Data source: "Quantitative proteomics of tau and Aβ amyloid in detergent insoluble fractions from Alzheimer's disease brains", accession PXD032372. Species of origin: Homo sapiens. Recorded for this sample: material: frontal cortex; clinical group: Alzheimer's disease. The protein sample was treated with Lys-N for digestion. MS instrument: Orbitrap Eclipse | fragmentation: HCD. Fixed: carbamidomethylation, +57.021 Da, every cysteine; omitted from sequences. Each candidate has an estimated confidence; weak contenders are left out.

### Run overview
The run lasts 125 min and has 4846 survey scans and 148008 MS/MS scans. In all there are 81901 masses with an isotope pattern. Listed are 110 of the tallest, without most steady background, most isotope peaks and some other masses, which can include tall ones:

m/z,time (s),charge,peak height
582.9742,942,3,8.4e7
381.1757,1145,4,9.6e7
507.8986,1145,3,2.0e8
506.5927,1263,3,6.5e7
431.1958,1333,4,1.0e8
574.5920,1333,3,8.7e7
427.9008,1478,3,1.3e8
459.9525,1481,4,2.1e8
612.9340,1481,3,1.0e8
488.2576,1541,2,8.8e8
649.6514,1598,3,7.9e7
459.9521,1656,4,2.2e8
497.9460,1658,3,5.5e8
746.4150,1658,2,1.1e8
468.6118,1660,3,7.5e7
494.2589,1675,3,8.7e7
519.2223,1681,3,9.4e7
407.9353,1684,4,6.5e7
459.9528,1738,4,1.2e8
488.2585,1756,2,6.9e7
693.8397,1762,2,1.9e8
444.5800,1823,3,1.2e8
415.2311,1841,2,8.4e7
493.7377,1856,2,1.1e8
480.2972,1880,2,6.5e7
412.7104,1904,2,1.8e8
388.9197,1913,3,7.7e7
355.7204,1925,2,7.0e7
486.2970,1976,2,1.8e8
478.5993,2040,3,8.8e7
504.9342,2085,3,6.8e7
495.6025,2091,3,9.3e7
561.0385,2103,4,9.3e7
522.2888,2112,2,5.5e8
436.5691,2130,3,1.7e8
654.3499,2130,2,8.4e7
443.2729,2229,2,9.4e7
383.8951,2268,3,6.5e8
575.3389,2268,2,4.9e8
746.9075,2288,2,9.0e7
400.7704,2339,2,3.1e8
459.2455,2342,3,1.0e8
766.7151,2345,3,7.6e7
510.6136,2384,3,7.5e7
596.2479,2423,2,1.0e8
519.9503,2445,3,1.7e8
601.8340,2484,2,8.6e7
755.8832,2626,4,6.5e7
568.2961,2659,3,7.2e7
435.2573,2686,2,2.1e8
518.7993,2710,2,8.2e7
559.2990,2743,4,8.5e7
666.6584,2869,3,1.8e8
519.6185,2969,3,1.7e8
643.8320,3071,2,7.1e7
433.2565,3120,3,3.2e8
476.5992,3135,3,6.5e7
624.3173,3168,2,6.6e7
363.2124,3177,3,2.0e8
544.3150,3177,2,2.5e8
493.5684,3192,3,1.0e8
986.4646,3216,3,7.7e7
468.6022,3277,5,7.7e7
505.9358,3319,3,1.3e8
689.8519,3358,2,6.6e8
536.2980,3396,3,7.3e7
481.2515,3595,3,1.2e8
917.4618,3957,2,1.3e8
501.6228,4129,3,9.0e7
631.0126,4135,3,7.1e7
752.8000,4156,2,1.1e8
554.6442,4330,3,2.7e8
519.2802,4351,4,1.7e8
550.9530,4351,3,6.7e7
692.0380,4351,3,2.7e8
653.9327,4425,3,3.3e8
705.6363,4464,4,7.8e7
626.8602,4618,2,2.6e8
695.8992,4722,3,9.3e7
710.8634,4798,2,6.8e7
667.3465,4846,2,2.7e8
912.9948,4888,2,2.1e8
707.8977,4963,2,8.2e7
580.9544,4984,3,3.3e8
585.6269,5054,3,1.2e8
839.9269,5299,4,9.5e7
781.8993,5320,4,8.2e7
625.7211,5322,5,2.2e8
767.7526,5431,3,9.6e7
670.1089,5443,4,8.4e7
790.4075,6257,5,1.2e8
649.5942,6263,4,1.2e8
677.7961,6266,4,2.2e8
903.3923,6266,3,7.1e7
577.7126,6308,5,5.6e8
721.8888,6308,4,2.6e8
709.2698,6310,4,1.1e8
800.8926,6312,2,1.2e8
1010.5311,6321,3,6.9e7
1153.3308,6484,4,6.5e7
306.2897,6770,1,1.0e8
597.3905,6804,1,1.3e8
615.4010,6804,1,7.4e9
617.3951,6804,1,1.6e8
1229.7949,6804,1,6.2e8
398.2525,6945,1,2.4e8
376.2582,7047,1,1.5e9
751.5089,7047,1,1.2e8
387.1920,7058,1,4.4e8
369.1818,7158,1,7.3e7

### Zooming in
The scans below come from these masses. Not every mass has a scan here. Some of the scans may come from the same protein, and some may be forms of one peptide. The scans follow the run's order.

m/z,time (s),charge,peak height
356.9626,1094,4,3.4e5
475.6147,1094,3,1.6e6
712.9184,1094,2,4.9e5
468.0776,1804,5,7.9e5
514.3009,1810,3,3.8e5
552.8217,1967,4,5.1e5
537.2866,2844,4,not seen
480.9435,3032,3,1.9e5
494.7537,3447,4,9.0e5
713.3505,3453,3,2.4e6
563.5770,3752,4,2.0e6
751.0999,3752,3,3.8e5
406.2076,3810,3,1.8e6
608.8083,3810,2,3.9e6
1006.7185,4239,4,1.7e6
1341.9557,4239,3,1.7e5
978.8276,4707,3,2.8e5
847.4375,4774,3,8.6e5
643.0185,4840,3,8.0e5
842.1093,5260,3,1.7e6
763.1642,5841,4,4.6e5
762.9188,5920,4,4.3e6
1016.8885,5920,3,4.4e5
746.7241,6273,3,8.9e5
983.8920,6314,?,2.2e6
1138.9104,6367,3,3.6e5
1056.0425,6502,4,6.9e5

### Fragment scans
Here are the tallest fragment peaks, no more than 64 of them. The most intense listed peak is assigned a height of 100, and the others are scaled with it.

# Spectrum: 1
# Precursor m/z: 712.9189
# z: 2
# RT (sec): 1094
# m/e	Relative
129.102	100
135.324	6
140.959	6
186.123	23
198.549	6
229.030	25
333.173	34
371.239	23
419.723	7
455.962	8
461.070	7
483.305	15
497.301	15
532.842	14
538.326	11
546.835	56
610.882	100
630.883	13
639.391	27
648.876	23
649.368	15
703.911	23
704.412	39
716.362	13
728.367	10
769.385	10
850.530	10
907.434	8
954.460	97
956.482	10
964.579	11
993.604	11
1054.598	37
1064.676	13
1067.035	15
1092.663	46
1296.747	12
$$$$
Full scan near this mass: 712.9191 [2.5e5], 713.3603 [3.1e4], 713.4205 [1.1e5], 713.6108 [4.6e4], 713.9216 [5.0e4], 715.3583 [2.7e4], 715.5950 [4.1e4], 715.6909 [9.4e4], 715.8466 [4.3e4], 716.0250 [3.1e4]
Fragment matches: b2 186.123; y3 333.173; b4 371.239; b10^2+ 497.301; b11-17^2+ 538.326; b11^2+ 546.835; b12^2+ 610.882; b13-17^2+ 630.883; b13^2+ 639.391; y13^2+ 648.876; prec-18^2+ 703.911; prec-17^2+ 704.412; b10 993.604; y10 1054.598; b11 1092.663; y13 1296.747
Peptide: KGGKGPVRNVVKGE, 99%
From: Tropomodulin-2 (TMOD2, Q9NZR1)

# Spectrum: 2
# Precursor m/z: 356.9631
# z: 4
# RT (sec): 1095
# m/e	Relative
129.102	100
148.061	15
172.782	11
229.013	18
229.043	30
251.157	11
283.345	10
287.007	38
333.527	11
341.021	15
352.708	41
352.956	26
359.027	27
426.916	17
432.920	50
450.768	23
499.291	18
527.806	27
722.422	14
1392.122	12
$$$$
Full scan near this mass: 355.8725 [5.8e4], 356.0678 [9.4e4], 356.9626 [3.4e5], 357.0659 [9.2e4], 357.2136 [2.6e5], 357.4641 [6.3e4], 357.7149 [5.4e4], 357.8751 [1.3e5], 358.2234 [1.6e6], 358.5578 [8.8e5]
Fragment matches: y1 148.061; prec-17^4+ 352.708; prec-17^4+ 13C 352.956; y13^3+ 432.920; y8^2+ 450.768; y9^2+ 499.291; y10^2+ 527.806
Peptide: KGGKGPVRNVVKGE, 90%
From: Tropomodulin-2 (TMOD2, Q9NZR1)

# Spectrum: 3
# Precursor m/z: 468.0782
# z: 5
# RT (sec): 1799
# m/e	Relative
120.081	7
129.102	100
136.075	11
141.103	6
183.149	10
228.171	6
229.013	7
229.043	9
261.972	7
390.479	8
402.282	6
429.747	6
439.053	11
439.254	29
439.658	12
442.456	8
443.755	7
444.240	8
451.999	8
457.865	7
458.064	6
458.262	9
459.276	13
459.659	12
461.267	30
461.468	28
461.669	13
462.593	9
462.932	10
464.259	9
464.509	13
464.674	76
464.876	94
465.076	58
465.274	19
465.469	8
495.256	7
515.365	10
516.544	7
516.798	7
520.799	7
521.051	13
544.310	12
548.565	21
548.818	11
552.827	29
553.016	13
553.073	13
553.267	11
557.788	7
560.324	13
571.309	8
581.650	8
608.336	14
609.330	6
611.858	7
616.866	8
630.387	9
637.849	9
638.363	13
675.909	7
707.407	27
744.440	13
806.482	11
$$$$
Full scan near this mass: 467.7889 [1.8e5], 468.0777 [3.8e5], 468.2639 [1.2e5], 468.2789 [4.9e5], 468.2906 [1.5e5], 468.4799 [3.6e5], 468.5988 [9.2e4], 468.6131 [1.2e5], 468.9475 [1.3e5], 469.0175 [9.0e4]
Fragment matches: b2-18^2+ 120.081; y1-18 129.102; y3 402.282; y7^2+ 429.747; y20^5+ 442.456; prec-17^5+ 464.674; prec-17^5+ 13C 464.876; prec-17^5+ 13C2 465.076; prec-17^5+ 13C3 465.274; y4 515.365; y9^2+ 544.310; b11-17^2+ 560.324; b12-17^2+ 616.866; y5 630.387; b13^2+ 675.909; y13^2+ 707.407; y6 744.440; b7-18 806.482
Peptide: KQGPRTRVAAAITKNNDLVRK, 90%
From: Tropomodulin-2 (TMOD2, Q9NZR1)

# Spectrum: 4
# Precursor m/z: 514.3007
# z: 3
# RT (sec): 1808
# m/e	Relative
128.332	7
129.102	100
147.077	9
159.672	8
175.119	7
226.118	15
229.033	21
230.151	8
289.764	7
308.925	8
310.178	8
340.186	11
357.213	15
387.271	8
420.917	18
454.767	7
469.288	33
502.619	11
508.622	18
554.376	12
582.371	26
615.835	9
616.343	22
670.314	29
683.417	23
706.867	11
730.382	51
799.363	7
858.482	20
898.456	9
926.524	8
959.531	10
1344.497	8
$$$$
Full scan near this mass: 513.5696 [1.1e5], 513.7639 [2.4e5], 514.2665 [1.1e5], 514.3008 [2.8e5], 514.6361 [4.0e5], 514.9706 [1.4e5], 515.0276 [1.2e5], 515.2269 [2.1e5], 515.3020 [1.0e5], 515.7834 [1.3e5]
Fragment matches: y1 175.119; int(AAIT) 357.213; y3 387.271; b9-17^2+ 454.767; b5 469.288; prec-17^3+ 508.622; a6 554.376; b6 582.371; y5 616.343; b7 683.417; y6 730.382; y7 858.482; y8 959.531
Peptide: RVAAAITKNNDLVR, 99%
From: Tropomodulin-2 (TMOD2, Q9NZR1)

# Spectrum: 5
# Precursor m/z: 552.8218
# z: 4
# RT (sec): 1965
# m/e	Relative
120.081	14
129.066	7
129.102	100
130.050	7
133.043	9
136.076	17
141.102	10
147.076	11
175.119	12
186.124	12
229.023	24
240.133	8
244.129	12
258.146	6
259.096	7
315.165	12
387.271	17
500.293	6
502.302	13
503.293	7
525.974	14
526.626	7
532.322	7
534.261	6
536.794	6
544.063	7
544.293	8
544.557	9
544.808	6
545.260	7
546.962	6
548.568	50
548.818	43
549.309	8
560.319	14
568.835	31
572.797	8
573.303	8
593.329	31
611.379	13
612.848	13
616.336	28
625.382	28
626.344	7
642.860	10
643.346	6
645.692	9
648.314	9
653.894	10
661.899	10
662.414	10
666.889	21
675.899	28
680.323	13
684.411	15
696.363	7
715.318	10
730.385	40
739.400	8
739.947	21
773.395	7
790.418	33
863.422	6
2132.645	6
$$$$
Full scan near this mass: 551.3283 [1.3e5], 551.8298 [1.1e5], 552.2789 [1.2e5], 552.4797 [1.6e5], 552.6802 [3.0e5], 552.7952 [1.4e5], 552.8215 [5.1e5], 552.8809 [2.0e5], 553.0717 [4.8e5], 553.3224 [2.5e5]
Against scan 3, this peptide measures about 128.10 Da lighter. Shared peaks include scan 3's b13^2+. Shifted by that mass: scan 3's y4 to 387.271 (y3 here), y5 to 502.302 (y4 here), y6 to 616.336 (y5 here).
Fragment matches: b2-18^2+ 120.081; y1 175.119; b2-17 240.133; y3 387.271; y4 502.302; prec-17^4+ 548.568; prec-17^4+ 13C 548.818; b11-17^2+ 560.319; b11^2+ 568.835; y5 616.336; b12^2+ 625.382; b18^3+ 645.692; b13-18^2+ 666.889; b13^2+ 675.899; y6 730.385; b14^2+ 739.947
Peptide: KQGPRTRVAAAITKNNDLVR, 90%
From: Tropomodulin-2 (TMOD2, Q9NZR1)

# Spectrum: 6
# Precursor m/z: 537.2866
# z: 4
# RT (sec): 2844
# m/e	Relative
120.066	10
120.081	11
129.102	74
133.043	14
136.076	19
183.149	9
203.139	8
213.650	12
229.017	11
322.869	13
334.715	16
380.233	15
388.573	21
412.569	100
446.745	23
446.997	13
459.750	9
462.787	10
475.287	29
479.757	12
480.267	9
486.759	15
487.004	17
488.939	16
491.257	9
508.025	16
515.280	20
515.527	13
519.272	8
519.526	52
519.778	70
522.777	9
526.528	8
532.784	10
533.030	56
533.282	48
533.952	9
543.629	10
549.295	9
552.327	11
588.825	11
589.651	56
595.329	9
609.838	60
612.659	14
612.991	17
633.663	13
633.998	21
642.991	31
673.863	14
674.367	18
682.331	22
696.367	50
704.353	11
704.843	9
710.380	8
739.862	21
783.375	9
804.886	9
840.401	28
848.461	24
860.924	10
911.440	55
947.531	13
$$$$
Fragment matches: Imm-C(cam) 133.043; Imm-Y 136.076; y2 203.139; b3^2+ 213.650; b8^3+ 322.869; b5^2+ 334.715; b11^3+ 412.569; b8-17^2+ 475.287; b14^3+ 488.939; y4 519.272; prec-18^4+ 532.784; prec-17^4+ 533.030; prec-17^4+ 13C 533.282; b10-17^2+ 552.327; b16^3+ 595.329; b11-17^2+ 609.838; b13-17^2+ 673.863; b13-17^2+ 13C 674.367; y5 682.331; y13^2+ 704.353; y14^2+ 739.862; y6 783.375; y7 840.401; y16^2+ 860.924; y8 911.440
Peptide: RLRLEAARPGDAGTYRCLA, 99%
From: Immunoglobulin superfamily member 8 (IGSF8, Q969P0)

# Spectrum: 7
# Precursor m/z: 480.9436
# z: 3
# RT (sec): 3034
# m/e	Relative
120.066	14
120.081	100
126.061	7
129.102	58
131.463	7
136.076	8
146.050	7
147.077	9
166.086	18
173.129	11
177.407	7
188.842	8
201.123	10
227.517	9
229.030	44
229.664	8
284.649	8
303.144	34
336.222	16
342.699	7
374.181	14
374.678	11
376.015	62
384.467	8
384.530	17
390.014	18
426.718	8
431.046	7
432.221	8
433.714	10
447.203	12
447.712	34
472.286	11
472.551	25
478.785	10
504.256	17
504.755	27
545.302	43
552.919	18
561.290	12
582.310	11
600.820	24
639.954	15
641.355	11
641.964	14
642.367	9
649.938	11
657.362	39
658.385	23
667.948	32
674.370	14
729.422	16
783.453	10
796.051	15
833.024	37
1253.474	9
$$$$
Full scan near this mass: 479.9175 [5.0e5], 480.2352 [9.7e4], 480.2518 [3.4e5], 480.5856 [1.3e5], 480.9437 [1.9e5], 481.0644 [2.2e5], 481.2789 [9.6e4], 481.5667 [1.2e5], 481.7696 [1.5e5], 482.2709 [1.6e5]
Fragment matches: y3 432.221; y4 545.302; b6 641.355; y5 658.385; y6 729.422
Peptide: KIINDGAAILRQE, 90%
From: Serine/threonine-protein phosphatase 2B catalytic subunit gamma isoform (PPP3CC, P48454)

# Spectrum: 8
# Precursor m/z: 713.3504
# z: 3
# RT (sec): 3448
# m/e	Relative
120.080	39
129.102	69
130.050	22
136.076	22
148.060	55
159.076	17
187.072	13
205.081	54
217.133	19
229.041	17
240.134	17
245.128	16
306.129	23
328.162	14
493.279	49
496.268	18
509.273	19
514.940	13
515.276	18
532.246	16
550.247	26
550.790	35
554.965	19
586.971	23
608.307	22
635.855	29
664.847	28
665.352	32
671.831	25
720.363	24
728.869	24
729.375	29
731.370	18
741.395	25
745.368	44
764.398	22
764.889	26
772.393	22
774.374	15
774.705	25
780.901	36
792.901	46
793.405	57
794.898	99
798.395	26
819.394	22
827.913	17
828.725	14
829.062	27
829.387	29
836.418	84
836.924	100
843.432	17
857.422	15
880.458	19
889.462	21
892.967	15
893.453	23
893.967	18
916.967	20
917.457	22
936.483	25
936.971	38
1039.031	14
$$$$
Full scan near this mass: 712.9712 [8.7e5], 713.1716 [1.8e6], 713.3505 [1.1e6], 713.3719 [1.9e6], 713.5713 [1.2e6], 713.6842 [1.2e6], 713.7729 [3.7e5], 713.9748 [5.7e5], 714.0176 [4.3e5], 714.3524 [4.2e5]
Fragment matches: Imm-F 120.080; y1-18 130.050; y1 148.060; y2-18 187.072; y2 205.081; b2-18 240.134; y3 306.129; y5-18 532.246; y5 550.247; b11^2+ 671.831; b12^2+ 745.368; b13^2+ 794.898; b14^2+ 843.432; b15^2+ 916.967
Peptide: KEALEQKDREDFVPFTGE, 90%
From: Tropomodulin-2 (TMOD2, Q9NZR1)

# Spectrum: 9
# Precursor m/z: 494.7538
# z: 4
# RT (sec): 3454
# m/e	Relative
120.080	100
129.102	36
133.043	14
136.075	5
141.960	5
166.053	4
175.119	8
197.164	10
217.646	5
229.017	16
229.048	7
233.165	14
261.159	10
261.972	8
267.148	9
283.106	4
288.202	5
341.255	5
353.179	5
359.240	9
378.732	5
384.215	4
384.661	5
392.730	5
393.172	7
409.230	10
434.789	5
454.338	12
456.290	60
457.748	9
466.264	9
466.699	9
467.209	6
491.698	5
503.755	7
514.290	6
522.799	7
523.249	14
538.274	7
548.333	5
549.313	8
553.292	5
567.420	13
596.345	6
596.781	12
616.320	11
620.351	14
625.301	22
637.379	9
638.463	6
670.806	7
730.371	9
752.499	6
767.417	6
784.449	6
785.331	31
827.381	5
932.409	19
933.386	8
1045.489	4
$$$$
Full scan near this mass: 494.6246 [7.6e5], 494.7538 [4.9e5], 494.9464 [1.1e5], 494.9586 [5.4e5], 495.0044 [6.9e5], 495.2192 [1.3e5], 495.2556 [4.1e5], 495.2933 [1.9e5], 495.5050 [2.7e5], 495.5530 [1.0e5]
Fragment matches: Imm-F 120.080; Imm-C(cam) 133.043; int(FL-28) 233.165; int(FL) 261.159; int(PPSA) 353.179; b7-17^2+ 384.215; y6-17^2+ 384.661; b7^2+ 392.730; y6^2+ 393.172; y3 409.230; b8-17^2+ 457.748; b8^2+ 466.264; y7^2+ 466.699; b9-17^2+ 514.290; b9^2+ 522.799; y8^2+ 523.249; y4 538.274; b5-18 548.333; b5-17 549.313; b10^2+ 596.345; y9^2+ 596.781; b6-17 620.351; y5 625.301; b6 637.379; b7-17 767.417; b7 784.449; y6 785.331; y7 932.409; y8 1045.489
Peptide: KRPPSAFFLFCSEHRP, 99%
From: High mobility group protein B2 (HMGB2, P26583)
Apparently also in the isolation window: KLVILANNCPALR (3+, m/z 494.63): y1 175.119; y2 288.202; b3 341.255; y3 359.240; b4 454.338; y4 456.290; b5 567.420; y5 616.320; b6 638.463; y6 730.371; b7 752.499

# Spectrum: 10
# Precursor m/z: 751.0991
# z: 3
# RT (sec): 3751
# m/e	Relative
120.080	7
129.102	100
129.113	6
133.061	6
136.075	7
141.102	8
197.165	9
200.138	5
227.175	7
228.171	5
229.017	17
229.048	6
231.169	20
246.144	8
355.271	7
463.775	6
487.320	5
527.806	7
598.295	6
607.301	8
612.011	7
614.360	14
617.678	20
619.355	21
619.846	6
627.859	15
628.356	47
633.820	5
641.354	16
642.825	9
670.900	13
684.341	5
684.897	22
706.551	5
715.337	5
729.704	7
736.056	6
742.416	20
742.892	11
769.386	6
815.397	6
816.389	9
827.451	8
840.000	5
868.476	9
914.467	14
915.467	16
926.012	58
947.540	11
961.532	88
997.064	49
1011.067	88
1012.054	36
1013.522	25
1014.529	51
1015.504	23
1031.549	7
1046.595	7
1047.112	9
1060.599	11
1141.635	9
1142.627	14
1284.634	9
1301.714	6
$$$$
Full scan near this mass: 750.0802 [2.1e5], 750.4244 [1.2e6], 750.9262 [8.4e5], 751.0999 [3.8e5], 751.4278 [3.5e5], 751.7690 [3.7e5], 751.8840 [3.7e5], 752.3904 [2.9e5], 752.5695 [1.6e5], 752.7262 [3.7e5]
Fragment matches: Imm-R 129.113; y2 231.169; b9^2+ 463.775; b10^2+ 527.806; b17^2+ 926.012; b18^2+ 961.532; b19^2+ 1011.067; b20^2+ 1060.599
Peptide: KSRVVAGEVQVQRLQGDAVVL, 90%
From: Immunoglobulin superfamily member 8 (IGSF8, Q969P0)

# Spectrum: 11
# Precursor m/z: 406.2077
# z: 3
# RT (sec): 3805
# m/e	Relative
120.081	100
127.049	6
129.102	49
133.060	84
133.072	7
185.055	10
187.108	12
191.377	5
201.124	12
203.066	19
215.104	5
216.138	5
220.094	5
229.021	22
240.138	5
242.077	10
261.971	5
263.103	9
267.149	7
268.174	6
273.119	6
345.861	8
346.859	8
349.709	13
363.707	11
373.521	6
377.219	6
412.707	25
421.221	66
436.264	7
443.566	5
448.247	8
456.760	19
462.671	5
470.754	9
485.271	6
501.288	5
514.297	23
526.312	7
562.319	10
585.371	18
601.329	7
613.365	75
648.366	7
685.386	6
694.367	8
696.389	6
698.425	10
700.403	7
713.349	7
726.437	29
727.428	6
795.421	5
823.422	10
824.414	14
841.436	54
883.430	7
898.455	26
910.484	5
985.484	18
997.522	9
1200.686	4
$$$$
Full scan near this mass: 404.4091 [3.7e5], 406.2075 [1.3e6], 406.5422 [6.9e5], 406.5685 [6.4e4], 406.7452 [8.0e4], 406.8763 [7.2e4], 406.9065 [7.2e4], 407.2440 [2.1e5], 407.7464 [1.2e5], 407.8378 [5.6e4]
Fragment matches: Imm-F 120.081; y1 133.060; y2-17 203.066; y2 220.094; int(FD) 263.103; b2-17 268.174; b5^2+ 363.707; b6-17^2+ 412.707; b6^2+ 421.221; b7^2+ 470.754; b6-18 823.422; b6-17 824.414; b6 841.436; b8 997.522
Peptide: KRFFFDVGSN, 99%
From: Transcriptional activator protein Pur-alpha (PURA, Q00577)

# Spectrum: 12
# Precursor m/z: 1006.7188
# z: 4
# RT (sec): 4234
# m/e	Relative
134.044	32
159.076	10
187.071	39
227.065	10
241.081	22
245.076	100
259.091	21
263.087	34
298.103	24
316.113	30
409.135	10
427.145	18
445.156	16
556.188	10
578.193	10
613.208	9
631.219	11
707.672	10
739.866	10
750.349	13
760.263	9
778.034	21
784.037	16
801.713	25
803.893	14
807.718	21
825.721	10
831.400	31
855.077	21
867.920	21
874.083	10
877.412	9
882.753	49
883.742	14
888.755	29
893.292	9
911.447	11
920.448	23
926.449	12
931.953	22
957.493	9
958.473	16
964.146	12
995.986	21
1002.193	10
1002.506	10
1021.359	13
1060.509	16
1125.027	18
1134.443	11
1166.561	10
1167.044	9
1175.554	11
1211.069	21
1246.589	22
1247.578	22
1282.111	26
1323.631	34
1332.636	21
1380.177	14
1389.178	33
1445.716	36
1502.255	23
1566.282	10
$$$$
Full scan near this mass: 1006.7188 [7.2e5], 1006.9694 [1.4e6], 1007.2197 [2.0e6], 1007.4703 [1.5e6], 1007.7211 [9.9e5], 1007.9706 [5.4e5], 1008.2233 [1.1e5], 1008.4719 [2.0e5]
Fragment matches: y1 134.044; int(GE-28) 159.076; int(GE) 187.071; int(EE-18) 241.081; y2-18 245.076; int(EE) 259.091; y2 263.087; int(GEE-18) 298.103; int(GEE) 316.113; int(GEEE) 445.156; y5 578.193; b12^2+ 739.866; b18^3+ 750.349; b19^3+ 784.037; b13^2+ 803.893; b20^3+ 807.718; b21^3+ 831.400; b22^3+ 855.077; b14^2+ 867.920; b23^3+ 888.755; y8 893.292; b24^3+ 926.449; b15^2+ 931.953; b8 957.493; b25^3+ 964.146; b16^2+ 995.986; y9 1021.359; b17^2+ 1060.509; b18^2+ 1125.027; y10 1134.443; b19-17^2+ 1167.044; b19^2+ 1175.554; b20^2+ 1211.069; b21^2+ 1246.589; b22^2+ 1282.111; b23-18^2+ 1323.631; b23^2+ 1332.636; b24-18^2+ 1380.177; b24^2+ 1389.178; b25^2+ 1445.716; b26^2+ 1502.255; b27^2+ 1566.282
Peptide: KRAACEQLHQQQQQQQEETAAATLLLQGEEEGEED, 99%
From: Transcriptional activator protein Pur-alpha (PURA, Q00577)

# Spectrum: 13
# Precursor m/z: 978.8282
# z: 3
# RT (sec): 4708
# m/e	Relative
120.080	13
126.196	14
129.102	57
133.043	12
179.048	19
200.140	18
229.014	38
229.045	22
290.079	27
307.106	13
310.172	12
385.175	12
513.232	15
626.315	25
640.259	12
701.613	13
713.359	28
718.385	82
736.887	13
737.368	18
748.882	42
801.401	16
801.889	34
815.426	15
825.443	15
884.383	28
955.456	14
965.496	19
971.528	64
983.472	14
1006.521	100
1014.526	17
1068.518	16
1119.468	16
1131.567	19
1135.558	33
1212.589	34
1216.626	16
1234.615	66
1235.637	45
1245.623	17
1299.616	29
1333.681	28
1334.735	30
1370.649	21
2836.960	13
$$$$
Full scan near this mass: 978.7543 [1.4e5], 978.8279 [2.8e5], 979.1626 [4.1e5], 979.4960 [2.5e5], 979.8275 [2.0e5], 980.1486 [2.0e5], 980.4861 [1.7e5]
Fragment matches: Imm-C(cam) 133.043; int(AK) 200.140; y2 310.172; int(PSAEQ) 513.232; int(PSAEQI) 626.315; b6 718.385; b14^2+ 801.401; b7 815.426; b9 971.528; y9 1006.521; b10 1131.567; y10 1135.558; b22-17^2+ 1212.589; y11-18 1216.626; y11 1234.615; y22-18^2+ 1245.623; y12 1333.681
Peptide: KVQAQYPGVCINNEVVEPSAEQIAKY, 90%
From: Histamine N-methyltransferase (HNMT, P50135)

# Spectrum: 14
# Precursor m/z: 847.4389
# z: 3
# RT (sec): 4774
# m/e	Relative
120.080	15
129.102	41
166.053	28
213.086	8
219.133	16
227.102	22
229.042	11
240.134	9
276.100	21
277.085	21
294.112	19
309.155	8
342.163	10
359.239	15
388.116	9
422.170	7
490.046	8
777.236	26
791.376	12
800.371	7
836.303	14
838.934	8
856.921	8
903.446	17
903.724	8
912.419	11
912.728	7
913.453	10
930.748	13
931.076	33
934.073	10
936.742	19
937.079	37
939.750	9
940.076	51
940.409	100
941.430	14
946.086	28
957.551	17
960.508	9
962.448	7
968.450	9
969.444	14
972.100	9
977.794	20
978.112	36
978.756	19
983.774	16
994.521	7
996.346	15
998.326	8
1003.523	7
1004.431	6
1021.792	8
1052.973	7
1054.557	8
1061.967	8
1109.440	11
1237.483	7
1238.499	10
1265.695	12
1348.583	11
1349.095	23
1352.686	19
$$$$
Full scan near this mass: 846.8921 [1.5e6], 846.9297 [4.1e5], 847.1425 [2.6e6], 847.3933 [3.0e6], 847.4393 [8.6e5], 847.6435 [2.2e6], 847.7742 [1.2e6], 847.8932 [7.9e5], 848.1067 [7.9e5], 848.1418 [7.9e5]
Fragment matches: Imm-F 120.080; y1 166.053; y2-18 276.100; y2-17 277.085; y2 294.112; y3 422.170; b8 957.551; b18-18^2+ 994.521; b18^2+ 1003.523; b11 1265.695
Peptide: KVKPVFEEPPNPTNVEISLQQM(ox), 90%
From: Tropomodulin-2 (TMOD2, Q9NZR1)

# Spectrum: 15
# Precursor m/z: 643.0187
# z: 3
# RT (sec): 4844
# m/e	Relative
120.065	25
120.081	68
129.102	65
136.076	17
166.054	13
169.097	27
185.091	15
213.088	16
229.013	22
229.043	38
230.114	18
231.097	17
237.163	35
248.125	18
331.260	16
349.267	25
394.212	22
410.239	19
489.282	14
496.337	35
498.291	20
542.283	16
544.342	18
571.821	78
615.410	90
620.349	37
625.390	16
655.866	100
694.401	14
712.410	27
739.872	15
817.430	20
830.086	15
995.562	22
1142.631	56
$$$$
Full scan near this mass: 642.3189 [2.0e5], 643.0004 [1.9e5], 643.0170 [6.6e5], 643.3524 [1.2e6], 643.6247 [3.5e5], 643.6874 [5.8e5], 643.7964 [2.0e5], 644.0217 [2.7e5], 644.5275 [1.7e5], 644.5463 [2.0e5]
Fragment matches: y1 120.065; Imm-F 120.081; int(PA) 169.097; y2-18 230.114; y2-17 231.097; y2 248.125; int(PALQ) 410.239; b9-18^2+ 489.282; b9^2+ 498.291; b10^2+ 571.821; b11^2+ 620.349; b12^2+ 655.866; b13^2+ 712.410; b9 995.562; b10 1142.631
Peptide: KPALLHSTFFPALQGAQT, 90%
From: Tryptophan--tRNA ligase, cytoplasmic (WARS1, P23381)

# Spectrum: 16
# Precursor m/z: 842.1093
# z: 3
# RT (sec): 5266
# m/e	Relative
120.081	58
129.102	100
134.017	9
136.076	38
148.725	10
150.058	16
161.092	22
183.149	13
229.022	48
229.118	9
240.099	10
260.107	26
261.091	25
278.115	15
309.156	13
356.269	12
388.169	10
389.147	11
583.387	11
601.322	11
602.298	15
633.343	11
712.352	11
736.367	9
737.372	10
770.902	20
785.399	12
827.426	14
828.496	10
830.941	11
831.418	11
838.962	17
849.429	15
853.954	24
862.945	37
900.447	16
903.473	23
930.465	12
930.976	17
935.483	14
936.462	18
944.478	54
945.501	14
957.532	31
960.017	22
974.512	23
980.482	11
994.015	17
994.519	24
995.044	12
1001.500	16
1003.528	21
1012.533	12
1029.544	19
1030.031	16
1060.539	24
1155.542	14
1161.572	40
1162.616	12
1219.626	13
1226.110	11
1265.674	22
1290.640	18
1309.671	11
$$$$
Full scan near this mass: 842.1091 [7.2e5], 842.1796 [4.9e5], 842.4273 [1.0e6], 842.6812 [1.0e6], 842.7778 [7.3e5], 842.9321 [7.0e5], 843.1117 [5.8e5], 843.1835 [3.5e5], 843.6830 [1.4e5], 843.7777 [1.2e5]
Compared with scan 14, the neutral mass is about 15.99 Da lighter. Shared peaks include scan 14's b8, b11 and b18^2+. Moved by the same mass: that scan's y2 to 278.115.
Fragment matches: Imm-F 120.081; y1 150.058; y2-18 260.107; y2-17 261.091; y2 278.115; int(PPN) 309.156; b3 356.269; y3-17 389.147; b11^2+ 633.343; b7 828.496; b15^2+ 838.962; b16^2+ 903.473; y8-17 930.465; b8 957.532; b17^2+ 960.017; b18-18^2+ 994.519; b18^2+ 1003.528; b11 1265.674
Peptide: KVKPVFEEPPNPTNVEISLQQM, 90%
From: Tropomodulin-2 (TMOD2, Q9NZR1)

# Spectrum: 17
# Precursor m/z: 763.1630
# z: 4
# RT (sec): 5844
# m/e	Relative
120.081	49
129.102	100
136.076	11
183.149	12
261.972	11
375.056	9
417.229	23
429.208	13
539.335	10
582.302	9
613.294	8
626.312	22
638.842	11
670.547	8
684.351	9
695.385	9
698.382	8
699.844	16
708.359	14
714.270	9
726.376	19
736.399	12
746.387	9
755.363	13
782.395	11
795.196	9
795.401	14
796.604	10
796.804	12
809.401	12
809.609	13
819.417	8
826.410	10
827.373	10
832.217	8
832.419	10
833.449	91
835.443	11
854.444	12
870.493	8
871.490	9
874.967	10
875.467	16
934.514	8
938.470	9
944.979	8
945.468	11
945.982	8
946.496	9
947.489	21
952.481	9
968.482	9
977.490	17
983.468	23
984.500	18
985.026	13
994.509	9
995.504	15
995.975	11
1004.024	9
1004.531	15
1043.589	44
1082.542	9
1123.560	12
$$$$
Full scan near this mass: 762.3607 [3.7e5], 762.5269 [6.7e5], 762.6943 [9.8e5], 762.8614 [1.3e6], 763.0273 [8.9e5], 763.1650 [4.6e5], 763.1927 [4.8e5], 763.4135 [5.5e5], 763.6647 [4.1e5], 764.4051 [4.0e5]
Fragment matches: Imm-F 120.081; y7^2+ 417.229; b4 429.208; b6 613.294; a7 698.382; b7-18 708.359; b7 726.376; y6 736.399; b15^2+ 826.410; y7 833.449; b8 854.444; y15^2+ 870.493; b17-18^2+ 938.470; b17^2+ 947.489; b9 983.468; b18-17^2+ 995.504; b18^2+ 1004.024; b18^2+ 13C 1004.531; y9 1043.589; b10 1082.542
Peptide: KANDPSLQEVN(deam)LNNIKNIPIPTLREFA, 65%; else KANDPSLQEVNLN(deam)NIKNIPIPTLREFA, 10%; else KANDPSLQEVNLNN(deam)IKNIPIPTLREFA, 5%; else anything else, 20%
From: Tropomodulin-2 (TMOD2, Q9NZR1)

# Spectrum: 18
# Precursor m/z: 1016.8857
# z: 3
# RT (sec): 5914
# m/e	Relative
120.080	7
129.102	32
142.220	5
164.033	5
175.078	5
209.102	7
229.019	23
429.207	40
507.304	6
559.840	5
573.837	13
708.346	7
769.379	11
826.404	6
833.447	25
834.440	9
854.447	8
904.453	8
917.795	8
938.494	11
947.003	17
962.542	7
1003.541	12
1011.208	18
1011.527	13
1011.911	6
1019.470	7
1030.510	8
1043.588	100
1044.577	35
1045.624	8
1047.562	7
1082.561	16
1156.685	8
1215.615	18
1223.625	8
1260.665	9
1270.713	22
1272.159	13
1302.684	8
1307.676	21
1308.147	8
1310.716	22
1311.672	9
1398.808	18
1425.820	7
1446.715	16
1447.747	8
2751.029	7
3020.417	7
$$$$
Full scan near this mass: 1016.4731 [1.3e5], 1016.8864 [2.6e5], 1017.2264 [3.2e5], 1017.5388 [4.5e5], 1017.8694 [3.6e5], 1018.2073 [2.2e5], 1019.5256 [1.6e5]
Fragment matches: Imm-F 120.080; b4 429.207; b14^2+ 769.379; y7 833.447; b8 854.447; b17-17^2+ 938.494; b17^2+ 947.003; b18^2+ 1003.541; prec-17^3+ 1011.208; y9 1043.588; b10 1082.561; y10 1156.685; y11 1270.713; y23^2+ 1310.716; y12 1398.808
Peptide: KANDPSLQEVNLNNIKNIPIPTLREFA, 90%
From: Tropomodulin-2 (TMOD2, Q9NZR1)

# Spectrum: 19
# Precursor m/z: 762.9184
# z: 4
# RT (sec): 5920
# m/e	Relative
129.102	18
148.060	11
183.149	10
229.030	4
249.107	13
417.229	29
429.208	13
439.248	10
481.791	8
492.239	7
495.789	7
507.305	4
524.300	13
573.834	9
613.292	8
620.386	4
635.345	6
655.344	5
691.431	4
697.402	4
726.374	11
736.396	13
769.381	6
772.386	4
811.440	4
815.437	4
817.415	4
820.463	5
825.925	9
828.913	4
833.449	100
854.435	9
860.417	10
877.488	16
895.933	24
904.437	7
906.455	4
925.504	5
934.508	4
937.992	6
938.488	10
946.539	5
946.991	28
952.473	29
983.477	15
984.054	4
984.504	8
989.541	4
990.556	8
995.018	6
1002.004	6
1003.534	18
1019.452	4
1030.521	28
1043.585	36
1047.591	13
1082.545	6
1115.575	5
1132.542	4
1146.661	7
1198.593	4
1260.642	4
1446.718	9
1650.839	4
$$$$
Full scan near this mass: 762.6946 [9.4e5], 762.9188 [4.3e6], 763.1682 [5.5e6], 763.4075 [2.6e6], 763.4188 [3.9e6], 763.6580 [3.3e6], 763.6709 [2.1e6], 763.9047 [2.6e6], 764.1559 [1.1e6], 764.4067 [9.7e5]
The same neutral mass as scan 18, at another charge and at about the same time. Shared peaks include that scan's b4, b8, b10, b14^2+, b17^2+, b18^2+, y7 and y9.
Fragment matches: y7^2+ 417.229; b4 429.208; b9^2+ 492.239; b6 613.292; y5 635.345; b12^2+ 655.344; b7 726.374; y6 736.396; b14^2+ 769.381; y7-18 815.437; b15-17^2+ 817.415; b15^2+ 825.925; y7 833.449; b8 854.435; b17-18^2+ 937.992; b17-18^2+ 13C 938.488; y8 946.539; b17^2+ 946.991; b9 983.477; y17^2+ 984.054; b18-17^2+ 995.018; b18^2+ 1003.534; y9 1043.585; b10 1082.545; b15 1650.839
Peptide: KANDPSLQEVNLNNIKNIPIPTLREFA, 99%
From: Tropomodulin-2 (TMOD2, Q9NZR1)
Apparently also in the isolation window: KVAHALAEGLGVIACIGEKLDEREAGITE (4+, m/z 763.15): y1 148.060; y2 249.107; b5 507.305; b6 620.386; b8 820.463; b9 877.488; y8 904.437; b11 1047.591; y10 1132.542; b12 1146.661; y11 1260.642

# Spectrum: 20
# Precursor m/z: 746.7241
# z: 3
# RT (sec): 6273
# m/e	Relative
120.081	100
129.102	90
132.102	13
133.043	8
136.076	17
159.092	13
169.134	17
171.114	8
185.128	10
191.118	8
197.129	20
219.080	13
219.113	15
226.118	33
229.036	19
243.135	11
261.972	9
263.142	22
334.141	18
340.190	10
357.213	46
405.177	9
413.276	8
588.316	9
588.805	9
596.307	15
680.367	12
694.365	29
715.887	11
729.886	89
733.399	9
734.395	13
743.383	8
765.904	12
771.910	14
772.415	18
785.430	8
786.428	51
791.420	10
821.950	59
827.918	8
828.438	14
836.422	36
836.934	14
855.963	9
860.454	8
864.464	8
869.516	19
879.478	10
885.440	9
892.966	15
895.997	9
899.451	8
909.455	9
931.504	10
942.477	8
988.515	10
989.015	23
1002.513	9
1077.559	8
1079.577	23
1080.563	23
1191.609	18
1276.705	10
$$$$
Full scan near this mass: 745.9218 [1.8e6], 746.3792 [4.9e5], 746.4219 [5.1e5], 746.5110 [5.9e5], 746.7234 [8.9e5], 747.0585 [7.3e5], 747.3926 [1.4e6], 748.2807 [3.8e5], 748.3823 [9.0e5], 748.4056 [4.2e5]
Fragment matches: Imm-F 120.081; y1 132.102; y2 263.142; int(FAD) 334.141; int(LAAT) 357.213; int(AFAD) 405.177; b11^2+ 596.307; b13^2+ 694.365; b14^2+ 729.886; b15^2+ 786.428; b16^2+ 821.950; b19^2+ 988.515; b19^2+ 13C 989.015; b11 1191.609
Peptide: KFSLAATRSNDPVAIAFADML, 90%
From: Tropomodulin-2 (TMOD2, Q9NZR1)

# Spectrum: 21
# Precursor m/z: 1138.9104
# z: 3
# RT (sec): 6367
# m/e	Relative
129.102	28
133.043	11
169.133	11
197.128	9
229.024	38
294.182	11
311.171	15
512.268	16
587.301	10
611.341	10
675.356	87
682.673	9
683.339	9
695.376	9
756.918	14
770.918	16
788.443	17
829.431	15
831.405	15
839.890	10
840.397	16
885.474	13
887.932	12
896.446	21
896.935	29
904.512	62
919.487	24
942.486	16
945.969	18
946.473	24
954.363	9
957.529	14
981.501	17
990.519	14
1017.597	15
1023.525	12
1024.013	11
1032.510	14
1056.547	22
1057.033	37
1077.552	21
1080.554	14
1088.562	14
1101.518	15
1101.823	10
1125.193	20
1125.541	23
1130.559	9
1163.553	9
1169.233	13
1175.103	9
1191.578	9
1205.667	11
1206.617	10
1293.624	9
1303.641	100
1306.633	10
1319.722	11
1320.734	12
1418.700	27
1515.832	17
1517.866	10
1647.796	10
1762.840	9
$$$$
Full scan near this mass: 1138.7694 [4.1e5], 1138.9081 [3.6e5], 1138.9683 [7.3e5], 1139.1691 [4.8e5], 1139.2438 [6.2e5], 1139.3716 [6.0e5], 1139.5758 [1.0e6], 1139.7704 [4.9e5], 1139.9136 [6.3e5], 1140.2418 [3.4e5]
Fragment matches: b5 587.301; y6 675.356; b13^2+ 770.918; y7 788.443; b7 829.431; y8 919.487; b16^2+ 942.486; b8 957.529; y9 990.519; b18^2+ 1056.547; y10 1077.552; y11 1206.617; y12 1303.641; y13 1418.700
Peptide: KLSEEELKQLENVLDDLDPESAMLPAGFRQ, 90%
From: Tropomodulin-2 (TMOD2, Q9NZR1)

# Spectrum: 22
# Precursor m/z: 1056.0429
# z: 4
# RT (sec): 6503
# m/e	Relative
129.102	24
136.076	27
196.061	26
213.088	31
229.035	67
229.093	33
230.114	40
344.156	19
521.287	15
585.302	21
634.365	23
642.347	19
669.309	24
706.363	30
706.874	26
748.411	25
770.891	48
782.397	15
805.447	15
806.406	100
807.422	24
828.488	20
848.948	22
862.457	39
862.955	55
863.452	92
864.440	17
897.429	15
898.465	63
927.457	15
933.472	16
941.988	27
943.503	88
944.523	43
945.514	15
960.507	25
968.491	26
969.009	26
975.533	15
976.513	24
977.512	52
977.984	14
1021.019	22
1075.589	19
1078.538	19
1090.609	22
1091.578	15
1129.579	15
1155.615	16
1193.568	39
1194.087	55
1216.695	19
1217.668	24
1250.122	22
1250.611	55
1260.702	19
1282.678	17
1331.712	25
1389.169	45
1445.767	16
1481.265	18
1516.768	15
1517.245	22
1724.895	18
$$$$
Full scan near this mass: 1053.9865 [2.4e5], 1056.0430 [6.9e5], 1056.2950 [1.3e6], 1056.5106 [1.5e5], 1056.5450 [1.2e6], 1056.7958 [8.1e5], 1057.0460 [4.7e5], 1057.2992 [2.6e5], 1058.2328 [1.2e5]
Fragment matches: Imm-Y 136.076; y2-17 213.088; int(NN) 229.093; y2 230.114; y3 344.156; b10^2+ 585.302; int(PELEEA) 669.309; b12^2+ 706.363; b13^2+ 770.891; b14^2+ 806.406; b7 828.488; b15^2+ 862.955; b15^2+ 13C 863.452; b16^2+ 898.465; b17-17^2+ 933.472; b17^2+ 941.988; b8 943.503; y9-17 960.507; b18-18^2+ 968.491; b18-17^2+ 969.009; y9 977.512; b19^2+ 1021.019; b20^2+ 1078.538; y10 1090.609; b22^2+ 1193.568; b23^2+ 1250.122; y12 1260.702; b11 1282.678; b25^2+ 1389.169; b28^2+ 1516.768; b15 1724.895
Peptide: KEEKVTLDPELEEALASASDTELYDLAAVLGVHNLLNNP, 99%
From: Tropomodulin-2 (TMOD2, Q9NZR1)

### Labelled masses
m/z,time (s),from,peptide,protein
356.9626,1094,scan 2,KGGKGPVRNVVKGE,TMOD2
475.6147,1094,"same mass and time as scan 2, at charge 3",KGGKGPVRNVVKGE,TMOD2
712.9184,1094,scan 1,KGGKGPVRNVVKGE,TMOD2
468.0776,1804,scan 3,KQGPRTRVAAAITKNNDLVRK,TMOD2
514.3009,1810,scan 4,RVAAAITKNNDLVR,TMOD2
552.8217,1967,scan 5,KQGPRTRVAAAITKNNDLVR,TMOD2
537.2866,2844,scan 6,RLRLEAARPGDAGTYRCLA,IGSF8
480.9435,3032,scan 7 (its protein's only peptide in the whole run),KIINDGAAILRQE,PPP3CC (rests on one peptide)
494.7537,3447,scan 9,KRPPSAFFLFCSEHRP,HMGB2
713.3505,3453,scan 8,KEALEQKDREDFVPFTGE,TMOD2
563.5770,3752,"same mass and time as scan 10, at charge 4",KSRVVAGEVQVQRLQGDAVVL,IGSF8
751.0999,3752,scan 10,KSRVVAGEVQVQRLQGDAVVL,IGSF8
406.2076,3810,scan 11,KRFFFDVGSN,PURA
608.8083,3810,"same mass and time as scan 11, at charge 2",KRFFFDVGSN,PURA
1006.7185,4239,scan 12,KRAACEQLHQQQQQQQEETAAATLLLQGEEEGEED,PURA
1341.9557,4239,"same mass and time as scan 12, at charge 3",KRAACEQLHQQQQQQQEETAAATLLLQGEEEGEED,PURA
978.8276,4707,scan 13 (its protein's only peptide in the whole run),KVQAQYPGVCINNEVVEPSAEQIAKY,HNMT (rests on one peptide)
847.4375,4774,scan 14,KVKPVFEEPPNPTNVEISLQQM(ox),TMOD2
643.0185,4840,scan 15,KPALLHSTFFPALQGAQT,WARS1
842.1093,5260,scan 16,KVKPVFEEPPNPTNVEISLQQM,TMOD2
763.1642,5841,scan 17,KANDPSLQEVN(deam)LNNIKNIPIPTLREFA (site uncertain),TMOD2
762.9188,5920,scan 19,KANDPSLQEVNLNNIKNIPIPTLREFA,TMOD2
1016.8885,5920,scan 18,KANDPSLQEVNLNNIKNIPIPTLREFA,TMOD2
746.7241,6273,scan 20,KFSLAATRSNDPVAIAFADML,TMOD2
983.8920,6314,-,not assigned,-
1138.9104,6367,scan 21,KLSEEELKQLENVLDDLDPESAMLPAGFRQ,TMOD2
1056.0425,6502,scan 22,KEEKVTLDPELEEALASASDTELYDLAAVLGVHNLLNNP,TMOD2

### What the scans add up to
- Scans 1, 2, 3, 4, 5, 8, 14, 16, 17, 18, 19, 20, 21 and 22: 10 peptides of Tropomodulin-2 (TMOD2, Q9NZR1). These scans cover residues 23-52, 75-92, 109-147, 157-219, 230-250 and 323-343 of its 351 residues.
- Scans 6 and 10: 2 peptides of Immunoglobulin superfamily member 8 (IGSF8, Q969P0). These scans cover residues 92-112 and 390-408 of its 613 residues.
- Scans 11 and 12: 2 peptides of Transcriptional activator protein Pur-alpha (PURA, Q00577). These scans cover residues 229-238 and 288-322 of its 322 residues.